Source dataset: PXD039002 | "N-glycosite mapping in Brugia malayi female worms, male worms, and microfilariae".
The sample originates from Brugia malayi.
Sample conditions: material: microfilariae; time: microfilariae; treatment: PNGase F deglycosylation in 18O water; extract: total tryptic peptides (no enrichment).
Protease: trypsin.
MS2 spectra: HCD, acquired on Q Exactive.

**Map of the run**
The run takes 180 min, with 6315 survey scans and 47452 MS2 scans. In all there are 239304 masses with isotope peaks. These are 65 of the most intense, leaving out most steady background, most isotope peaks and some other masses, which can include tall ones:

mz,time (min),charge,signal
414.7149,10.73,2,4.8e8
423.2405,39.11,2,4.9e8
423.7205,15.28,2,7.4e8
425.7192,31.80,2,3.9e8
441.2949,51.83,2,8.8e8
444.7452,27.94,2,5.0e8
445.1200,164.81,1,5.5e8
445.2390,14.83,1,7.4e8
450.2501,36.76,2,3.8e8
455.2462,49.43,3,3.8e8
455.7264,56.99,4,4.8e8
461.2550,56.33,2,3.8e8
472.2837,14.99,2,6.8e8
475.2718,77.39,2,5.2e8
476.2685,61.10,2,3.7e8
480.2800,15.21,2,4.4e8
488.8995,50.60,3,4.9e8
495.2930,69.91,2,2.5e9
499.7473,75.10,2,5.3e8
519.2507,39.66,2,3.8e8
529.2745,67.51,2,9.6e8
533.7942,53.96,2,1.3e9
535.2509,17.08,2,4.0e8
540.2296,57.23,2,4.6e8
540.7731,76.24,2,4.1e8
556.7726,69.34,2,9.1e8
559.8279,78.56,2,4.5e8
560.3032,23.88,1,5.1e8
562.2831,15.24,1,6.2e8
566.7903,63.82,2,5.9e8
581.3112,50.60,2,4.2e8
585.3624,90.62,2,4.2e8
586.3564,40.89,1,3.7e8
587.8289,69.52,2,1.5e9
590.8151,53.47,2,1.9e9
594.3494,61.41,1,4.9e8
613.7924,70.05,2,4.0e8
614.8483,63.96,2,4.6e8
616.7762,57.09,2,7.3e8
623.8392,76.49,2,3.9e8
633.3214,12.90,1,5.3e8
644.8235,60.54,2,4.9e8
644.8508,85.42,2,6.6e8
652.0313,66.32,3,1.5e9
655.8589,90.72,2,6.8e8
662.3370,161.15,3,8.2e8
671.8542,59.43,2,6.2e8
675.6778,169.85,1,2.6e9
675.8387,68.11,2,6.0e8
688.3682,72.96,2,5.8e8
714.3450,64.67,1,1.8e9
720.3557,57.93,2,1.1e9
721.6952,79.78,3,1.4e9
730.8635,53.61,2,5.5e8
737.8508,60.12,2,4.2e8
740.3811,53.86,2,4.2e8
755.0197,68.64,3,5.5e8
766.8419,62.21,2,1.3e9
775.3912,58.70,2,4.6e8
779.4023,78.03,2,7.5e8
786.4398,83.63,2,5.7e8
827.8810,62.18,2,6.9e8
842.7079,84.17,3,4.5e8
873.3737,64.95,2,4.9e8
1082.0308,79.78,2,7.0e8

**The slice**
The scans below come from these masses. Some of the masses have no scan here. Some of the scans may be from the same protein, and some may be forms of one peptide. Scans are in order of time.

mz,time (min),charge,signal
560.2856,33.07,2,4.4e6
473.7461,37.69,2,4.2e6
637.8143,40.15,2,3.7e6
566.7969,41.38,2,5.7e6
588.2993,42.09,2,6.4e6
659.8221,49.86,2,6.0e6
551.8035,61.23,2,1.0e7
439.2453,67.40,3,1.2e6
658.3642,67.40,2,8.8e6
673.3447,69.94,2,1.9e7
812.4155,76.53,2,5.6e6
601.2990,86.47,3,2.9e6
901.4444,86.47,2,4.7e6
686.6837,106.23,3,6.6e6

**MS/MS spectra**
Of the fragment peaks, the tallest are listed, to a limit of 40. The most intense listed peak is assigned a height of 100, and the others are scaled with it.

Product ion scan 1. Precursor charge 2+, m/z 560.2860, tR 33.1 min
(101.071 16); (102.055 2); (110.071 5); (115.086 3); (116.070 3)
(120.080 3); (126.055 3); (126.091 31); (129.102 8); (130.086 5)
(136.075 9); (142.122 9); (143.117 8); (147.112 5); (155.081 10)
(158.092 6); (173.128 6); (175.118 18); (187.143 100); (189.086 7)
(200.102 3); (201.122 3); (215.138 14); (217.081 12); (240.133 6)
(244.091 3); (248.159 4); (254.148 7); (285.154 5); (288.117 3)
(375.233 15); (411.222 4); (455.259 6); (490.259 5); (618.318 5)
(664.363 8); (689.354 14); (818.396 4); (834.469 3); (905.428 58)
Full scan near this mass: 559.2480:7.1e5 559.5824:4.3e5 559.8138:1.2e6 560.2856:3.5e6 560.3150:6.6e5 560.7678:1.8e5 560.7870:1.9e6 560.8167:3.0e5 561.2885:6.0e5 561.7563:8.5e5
ID: TISEAQDSLR (0.99)
Ions assigned:
Q immonium	101.071
E immonium	102.055
y1-17	158.092
internal-IS-28	173.128
y1	175.118
a2	187.143
internal-SE-28	189.086
internal-AQ	200.102
internal-IS	201.122
b2	215.138
internal-SE	217.081
internal-QD	244.091
internal-SEA	288.117
y3	375.233
y4	490.259
y5	618.318
y6	689.354
y7	818.396
y8	905.428

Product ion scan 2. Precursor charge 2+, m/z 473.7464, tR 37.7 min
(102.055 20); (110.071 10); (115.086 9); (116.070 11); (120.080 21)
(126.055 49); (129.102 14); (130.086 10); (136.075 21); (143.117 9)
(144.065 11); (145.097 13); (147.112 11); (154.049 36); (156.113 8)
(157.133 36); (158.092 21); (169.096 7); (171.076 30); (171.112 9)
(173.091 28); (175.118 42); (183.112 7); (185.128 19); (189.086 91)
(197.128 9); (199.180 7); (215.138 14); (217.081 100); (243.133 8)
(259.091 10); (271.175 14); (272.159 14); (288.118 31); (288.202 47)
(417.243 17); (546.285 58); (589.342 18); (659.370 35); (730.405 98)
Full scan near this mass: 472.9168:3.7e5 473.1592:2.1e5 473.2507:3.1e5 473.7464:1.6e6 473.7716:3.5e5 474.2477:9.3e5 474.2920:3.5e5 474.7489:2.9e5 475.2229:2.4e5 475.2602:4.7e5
ID: SEAIEELR (0.99)
Ions assigned:
E immonium	102.055
internal-AI-28	157.133
y1-17	158.092
y1	175.118
internal-AI	185.128
a2	189.086
internal-IE-28	215.138
b2	217.081
internal-IE	243.133
internal-EE	259.091
y2-17	271.175
b3	288.118
y2	288.202
y3	417.243
y4	546.285
y5	659.370
y6	730.405

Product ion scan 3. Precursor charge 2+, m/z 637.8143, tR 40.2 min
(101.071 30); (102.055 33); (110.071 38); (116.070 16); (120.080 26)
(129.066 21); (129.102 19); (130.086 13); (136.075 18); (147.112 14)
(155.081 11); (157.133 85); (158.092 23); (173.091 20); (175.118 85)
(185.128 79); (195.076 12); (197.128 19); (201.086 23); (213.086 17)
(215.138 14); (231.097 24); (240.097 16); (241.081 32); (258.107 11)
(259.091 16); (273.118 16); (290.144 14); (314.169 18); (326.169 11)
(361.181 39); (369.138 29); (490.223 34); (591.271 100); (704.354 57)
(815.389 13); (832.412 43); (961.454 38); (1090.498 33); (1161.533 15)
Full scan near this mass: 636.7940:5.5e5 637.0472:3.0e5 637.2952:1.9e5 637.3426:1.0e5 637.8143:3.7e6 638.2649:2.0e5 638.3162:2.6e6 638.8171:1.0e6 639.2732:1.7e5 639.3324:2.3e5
ID: LAEEQLTEADR (0.99)
Ions assigned:
Q immonium	101.071
E immonium	102.055
a2	157.133
y1-17	158.092
internal-AE-28	173.091
y1	175.118
b2	185.128
internal-LT-18	197.128
internal-AE	201.086
internal-TE-18	213.086
internal-LT	215.138
internal-TE	231.097
internal-EQ-18	240.097
internal-EE-18	241.081
internal-EQ	258.107
internal-EE	259.091
y2-17	273.118
y2	290.144
b3	314.169
y3	361.181
y4	490.223
y5	591.271
y6	704.354
y7-17	815.389
y7	832.412
y8	961.454
y9	1090.498
y10	1161.533

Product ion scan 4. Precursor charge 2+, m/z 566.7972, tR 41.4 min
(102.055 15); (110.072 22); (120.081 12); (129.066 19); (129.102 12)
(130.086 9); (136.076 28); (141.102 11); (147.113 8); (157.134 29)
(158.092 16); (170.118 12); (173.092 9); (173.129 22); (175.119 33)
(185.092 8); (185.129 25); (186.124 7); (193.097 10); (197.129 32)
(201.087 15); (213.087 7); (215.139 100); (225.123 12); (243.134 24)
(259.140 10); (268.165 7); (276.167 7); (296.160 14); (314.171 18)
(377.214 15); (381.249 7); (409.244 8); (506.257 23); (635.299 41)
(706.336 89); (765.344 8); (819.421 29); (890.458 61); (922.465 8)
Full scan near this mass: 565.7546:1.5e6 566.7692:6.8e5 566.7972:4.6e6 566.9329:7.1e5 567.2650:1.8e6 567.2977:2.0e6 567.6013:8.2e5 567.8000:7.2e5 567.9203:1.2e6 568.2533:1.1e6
ID: EIALAEETTR (0.99)
Ions assigned:
a1	102.055
internal-IA-28	157.134
y1-17	158.092
internal-AE-28	173.092
y1	175.119
internal-IA	185.129
internal-AE	201.087
a2	215.139
b2-18	225.123
b2	243.134
y2-17	259.140
y2	276.167
b3-18	296.160
b3	314.171
y3	377.214
b4-18	409.244
y4	506.257
y5	635.299
y6	706.336
y7	819.421
y8	890.458

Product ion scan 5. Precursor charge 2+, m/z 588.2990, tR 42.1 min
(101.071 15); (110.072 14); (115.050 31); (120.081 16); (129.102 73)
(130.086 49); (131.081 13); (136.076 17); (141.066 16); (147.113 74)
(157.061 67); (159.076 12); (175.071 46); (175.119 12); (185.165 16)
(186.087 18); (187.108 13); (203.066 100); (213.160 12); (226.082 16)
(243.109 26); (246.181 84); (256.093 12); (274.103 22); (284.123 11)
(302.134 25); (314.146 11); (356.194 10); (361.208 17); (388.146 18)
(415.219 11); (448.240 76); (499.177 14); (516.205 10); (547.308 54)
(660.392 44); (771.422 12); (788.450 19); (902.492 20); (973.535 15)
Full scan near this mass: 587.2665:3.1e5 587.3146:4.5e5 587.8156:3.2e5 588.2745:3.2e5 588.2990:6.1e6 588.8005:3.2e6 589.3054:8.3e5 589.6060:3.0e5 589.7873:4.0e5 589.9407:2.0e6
ID: SDANQLVSDVK (0.99)
Ions assigned:
Q immonium	101.071
y1-18	129.102
y1-17	130.086
y1	147.113
a2	175.071
internal-LV-28	185.165
internal-AN	186.087
internal-VS	187.108
b2	203.066
internal-LV	213.160
internal-NQ	243.109
y2	246.181
b3-18	256.093
b3	274.103
internal-VSD-18	284.123
internal-VSD	302.134
internal-ANQ	314.146
internal-NQL	356.194
y3	361.208
b4	388.146
internal-LVSD	415.219
y4	448.240
b5-17	499.177
b5	516.205
y5	547.308
y6	660.392
y7-17	771.422
y7	788.450
y8	902.492
y9	973.535

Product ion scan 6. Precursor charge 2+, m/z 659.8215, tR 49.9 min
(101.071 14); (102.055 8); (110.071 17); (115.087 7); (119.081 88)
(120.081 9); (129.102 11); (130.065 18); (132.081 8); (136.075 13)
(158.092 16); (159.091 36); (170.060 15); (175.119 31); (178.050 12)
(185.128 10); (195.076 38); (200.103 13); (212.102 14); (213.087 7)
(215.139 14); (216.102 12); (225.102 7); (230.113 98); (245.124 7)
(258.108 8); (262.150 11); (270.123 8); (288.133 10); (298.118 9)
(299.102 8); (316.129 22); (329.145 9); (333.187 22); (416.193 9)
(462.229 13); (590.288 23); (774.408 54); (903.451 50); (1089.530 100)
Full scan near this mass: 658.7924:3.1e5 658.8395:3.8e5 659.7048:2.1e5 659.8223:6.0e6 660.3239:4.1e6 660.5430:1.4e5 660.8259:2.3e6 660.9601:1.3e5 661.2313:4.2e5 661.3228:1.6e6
ID: TQWELAQEASR (0.99)
Ions assigned:
Q immonium	101.071
E immonium	102.055
y1-17	158.092
W immonium	159.091
y1	175.119
internal-LA	185.128
internal-AQ	200.103
b2-18	212.102
b2-17	213.087
b2	230.113
y2-17	245.124
internal-QE	258.108
y2	262.150
internal-WE-28	288.133
internal-WE-18	298.118
internal-WE	316.129
internal-AQE	329.145
y3	333.187
b3	416.193
y4	462.229
y5	590.288
y7	774.408
y8	903.451
y9	1089.530

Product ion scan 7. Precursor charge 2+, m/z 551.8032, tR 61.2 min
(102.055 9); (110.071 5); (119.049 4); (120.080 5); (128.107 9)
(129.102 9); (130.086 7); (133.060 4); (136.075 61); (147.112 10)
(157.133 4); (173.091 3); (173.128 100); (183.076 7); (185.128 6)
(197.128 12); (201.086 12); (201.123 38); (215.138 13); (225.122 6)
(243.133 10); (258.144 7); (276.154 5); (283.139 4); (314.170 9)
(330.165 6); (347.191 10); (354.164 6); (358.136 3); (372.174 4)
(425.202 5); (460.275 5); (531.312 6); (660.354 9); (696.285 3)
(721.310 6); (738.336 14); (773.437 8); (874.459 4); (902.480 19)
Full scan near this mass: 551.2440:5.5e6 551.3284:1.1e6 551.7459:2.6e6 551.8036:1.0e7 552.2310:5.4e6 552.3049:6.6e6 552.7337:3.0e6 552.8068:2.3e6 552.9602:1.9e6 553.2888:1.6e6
ID: SIEIEALAEK (0.99)
Ions assigned:
E immonium	102.055
y1-18	129.102
y1-17	130.086
y1	147.112
internal-AL-28	157.133
internal-EA-28	173.091
a2	173.128
internal-EA-18	183.076
internal-AL	185.128
internal-EA	201.086
b2	201.123
internal-IE-28	215.138
internal-IE-18	225.122
internal-IE	243.133
y2-18	258.144
y2	276.154
internal-IEA	314.170
b3	330.165
y3	347.191
internal-EIE-18	354.164
internal-EIE	372.174
y4	460.275
y5	531.312
y6	660.354
y7	773.437
y8	902.480

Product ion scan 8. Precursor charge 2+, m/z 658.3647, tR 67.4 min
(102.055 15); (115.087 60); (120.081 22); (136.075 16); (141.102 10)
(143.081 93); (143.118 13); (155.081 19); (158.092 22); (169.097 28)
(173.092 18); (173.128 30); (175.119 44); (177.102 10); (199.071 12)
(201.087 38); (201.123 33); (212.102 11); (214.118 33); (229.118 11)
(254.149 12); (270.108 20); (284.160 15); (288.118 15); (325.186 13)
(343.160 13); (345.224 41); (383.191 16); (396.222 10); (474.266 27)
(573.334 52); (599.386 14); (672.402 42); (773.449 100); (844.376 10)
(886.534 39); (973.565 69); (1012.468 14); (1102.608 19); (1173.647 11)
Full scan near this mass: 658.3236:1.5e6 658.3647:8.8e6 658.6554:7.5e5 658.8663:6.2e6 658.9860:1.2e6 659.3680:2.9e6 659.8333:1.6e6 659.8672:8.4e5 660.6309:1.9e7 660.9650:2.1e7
ID: AAAESLTVVEGLR (0.99)
Ions assigned:
E immonium	102.055
a2	115.087
b2	143.081
y1-17	158.092
internal-AE-28	173.092
internal-SL-28	173.128
y1	175.119
internal-AE	201.087
internal-SL	201.123
b3	214.118
internal-VE	229.118
internal-AES-18	270.108
internal-AES	288.118
b4	343.160
y3	345.224
y4	474.266
y5	573.334
y6	672.402
y7	773.449
y8	886.534
y9	973.565
y10	1102.608
y11	1173.647

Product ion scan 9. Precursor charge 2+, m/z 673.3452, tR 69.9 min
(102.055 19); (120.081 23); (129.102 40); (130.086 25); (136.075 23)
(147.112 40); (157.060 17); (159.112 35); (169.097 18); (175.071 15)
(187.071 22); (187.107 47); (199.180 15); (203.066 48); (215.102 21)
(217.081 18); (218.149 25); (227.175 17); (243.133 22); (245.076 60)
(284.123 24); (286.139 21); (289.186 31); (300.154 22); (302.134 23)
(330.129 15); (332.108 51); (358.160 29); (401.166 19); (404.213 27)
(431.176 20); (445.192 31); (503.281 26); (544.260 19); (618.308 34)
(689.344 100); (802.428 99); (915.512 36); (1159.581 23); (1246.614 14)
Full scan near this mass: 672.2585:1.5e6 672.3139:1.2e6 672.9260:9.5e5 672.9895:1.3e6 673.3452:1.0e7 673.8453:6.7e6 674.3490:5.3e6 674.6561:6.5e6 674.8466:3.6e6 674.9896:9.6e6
ID: VSDELLADVDAAK (0.99)
Ions assigned:
E immonium	102.055
y1-18	129.102
y1-17	130.086
y1	147.112
a2	159.112
b2-18	169.097
internal-SD-28	175.071
internal-AD	187.071
b2	187.107
internal-LL-28	199.180
internal-SD	203.066
internal-DV	215.102
internal-DE-28	217.081
y2	218.149
internal-LL	227.175
internal-EL	243.133
internal-DE	245.076
b3-18	284.123
internal-ADV	286.139
y3	289.186
internal-LAD	300.154
b3	302.134
internal-DVD	330.129
internal-SDE	332.108
internal-DEL	358.160
internal-ADVD	401.166
y4	404.213
b4	431.176
internal-SDEL	445.192
y5	503.281
b5	544.260
y6	618.308
y7	689.344
y8	802.428
y9	915.512
y11	1159.581
y12	1246.614

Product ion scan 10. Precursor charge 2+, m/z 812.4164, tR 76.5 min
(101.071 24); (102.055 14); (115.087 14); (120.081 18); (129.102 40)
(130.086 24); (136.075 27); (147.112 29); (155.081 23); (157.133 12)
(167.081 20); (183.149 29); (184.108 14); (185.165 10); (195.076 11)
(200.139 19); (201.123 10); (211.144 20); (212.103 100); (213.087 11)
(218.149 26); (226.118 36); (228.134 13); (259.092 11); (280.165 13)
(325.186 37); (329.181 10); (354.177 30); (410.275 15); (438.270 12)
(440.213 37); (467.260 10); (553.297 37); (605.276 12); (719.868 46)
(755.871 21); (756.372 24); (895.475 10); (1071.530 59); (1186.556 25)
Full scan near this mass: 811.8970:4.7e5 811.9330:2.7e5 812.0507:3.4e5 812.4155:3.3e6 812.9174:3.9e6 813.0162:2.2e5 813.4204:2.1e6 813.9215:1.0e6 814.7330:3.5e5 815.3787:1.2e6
ID: LPNIDPQQIEEEAK (0.99)
Ions assigned:
Q immonium	101.071
E immonium	102.055
y1-18	129.102
y1-17	130.086
y1	147.112
a2	183.149
y2-18	200.139
y2-17	201.123
b2	211.144
y2	218.149
b3	325.186
y3-18	329.181
internal-PQQ	354.177
a4	410.275
b4	438.270
internal-PNID	440.213
internal-PQQI	467.260
b5	553.297
y5	605.276
y13^2+	755.871
y13^2+ iso1	756.372
y9	1071.530
y10	1186.556

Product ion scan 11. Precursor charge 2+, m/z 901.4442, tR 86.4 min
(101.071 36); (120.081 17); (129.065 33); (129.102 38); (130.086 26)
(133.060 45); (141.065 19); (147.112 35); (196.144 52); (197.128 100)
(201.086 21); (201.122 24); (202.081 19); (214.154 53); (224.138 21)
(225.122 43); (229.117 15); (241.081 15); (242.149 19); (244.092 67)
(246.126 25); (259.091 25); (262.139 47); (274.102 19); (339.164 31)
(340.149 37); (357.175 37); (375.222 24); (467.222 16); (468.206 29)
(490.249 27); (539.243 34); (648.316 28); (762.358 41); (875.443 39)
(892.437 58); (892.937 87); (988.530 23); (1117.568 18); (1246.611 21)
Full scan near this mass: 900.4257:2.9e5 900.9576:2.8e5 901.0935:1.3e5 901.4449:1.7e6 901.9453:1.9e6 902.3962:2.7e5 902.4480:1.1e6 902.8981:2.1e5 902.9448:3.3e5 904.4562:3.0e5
ID: QLDQAEELLNSADLDK (0.99)
Ions assigned:
a1	101.071
y1-18	129.102
y1-17	130.086
y1	147.112
internal-AE	201.086
internal-LD-28	201.122
internal-NS	202.081
a2	214.154
b2-18	224.138
b2-17	225.122
internal-LD	229.117
internal-EE-18	241.081
b2	242.149
internal-DQ	244.092
internal-EE	259.091
y2	262.139
internal-SAD	274.102
b3-18	339.164
b3-17	340.149
b3	357.175
y3	375.222
b4-18	467.222
b4-17	468.206
y4	490.249
b5-17	539.243
y6	648.316
y7	762.358
y8	875.443
parent-18^2+	892.437
parent-18^2+ iso1	892.937
y9	988.530
y10	1117.568
y11	1246.611

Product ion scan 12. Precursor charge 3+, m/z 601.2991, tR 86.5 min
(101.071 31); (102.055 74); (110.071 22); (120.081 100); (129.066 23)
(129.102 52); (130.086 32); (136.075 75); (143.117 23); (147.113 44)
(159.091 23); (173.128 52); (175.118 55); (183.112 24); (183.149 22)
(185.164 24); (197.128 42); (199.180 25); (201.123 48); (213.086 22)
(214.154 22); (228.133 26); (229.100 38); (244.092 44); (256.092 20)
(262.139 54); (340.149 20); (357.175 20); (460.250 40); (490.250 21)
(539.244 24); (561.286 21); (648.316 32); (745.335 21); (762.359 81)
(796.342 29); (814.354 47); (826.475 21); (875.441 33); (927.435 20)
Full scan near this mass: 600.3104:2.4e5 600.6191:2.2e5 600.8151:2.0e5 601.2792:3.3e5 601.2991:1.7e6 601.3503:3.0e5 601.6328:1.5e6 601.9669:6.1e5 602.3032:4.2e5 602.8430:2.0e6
Same neutral mass as scan 11, at another charge and at about the same time. Shared peaks include scan 11's b3, y1, y2, y4, y6, y7 and y8.
ID: QLDQAEELLNSADLDK (0.99)
Ions assigned:
a1	101.071
E immonium	102.055
y1-18	129.102
y1-17	130.086
y1	147.113
a2	214.154
y2	262.139
b3-17	340.149
b3	357.175
y4	490.250
b5-17	539.244
y5	561.286
y6	648.316
y7-17	745.335
y7	762.359
b7-18	796.342
b7	814.354
y8	875.441
b8	927.435

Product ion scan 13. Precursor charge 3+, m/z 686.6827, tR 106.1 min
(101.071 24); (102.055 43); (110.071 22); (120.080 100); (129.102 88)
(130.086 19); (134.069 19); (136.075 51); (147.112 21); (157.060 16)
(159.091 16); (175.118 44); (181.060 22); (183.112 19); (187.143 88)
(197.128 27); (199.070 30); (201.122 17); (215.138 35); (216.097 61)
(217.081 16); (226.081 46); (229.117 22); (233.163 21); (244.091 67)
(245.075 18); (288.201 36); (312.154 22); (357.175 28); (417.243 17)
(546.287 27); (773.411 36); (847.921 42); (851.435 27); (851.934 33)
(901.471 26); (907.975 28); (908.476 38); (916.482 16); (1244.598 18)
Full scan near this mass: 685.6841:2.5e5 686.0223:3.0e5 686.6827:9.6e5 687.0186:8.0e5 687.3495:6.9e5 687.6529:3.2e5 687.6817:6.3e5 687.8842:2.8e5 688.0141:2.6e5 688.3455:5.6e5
ID: NEIDTLKDEVQNLEEIR (0.99)
Ions assigned:
Q immonium	101.071
E immonium	102.055
y1	175.118
a2	216.097
b2-18	226.081
b2	244.091
y2	288.201
b3	357.175
y3	417.243
y4	546.287
y6	773.411
y14^2+	851.435
y14^2+ iso1	851.934
y7	901.471
y15^2+	907.975
y15^2+ iso1	908.476
y10	1244.598

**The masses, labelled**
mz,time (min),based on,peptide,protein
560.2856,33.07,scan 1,TISEAQDSLR,bma-lam-2
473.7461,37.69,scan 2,SEAIEELR,bma-lam-2
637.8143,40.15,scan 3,LAEEQLTEADR,bma-lam-2
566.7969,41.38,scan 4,EIALAEETTR,bma-lam-2
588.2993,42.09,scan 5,SDANQLVSDVK,bma-lam-2
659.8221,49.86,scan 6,TQWELAQEASR,bma-lam-2
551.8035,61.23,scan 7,SIEIEALAEK,bma-lam-2
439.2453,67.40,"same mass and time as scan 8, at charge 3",AAAESLTVVEGLR,bma-lam-2
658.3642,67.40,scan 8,AAAESLTVVEGLR,bma-lam-2
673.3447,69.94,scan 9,VSDELLADVDAAK,bma-lam-2
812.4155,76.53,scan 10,LPNIDPQQIEEEAK,bma-lam-2
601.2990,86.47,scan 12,QLDQAEELLNSADLDK,bma-lam-2
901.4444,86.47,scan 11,QLDQAEELLNSADLDK,bma-lam-2
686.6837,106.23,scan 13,NEIDTLKDEVQNLEEIR,bma-lam-2

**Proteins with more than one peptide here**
- Scans 1, 2, 3, 4, 5, 6, 7, 8, 9, 10, 11, 12 and 13: 12 peptides of BMA-LAM-2, isoform d (bma-lam-2, A0A0J9XNX7). These scans cover residues 1187-1197, 1224-1233, 1279-1289, 1293-1319, 1366-1378, 1414-1421, 1429-1438, 1491-1501, 1541-1550, 1573-1588 and 1609-1625 of its 1644 residues.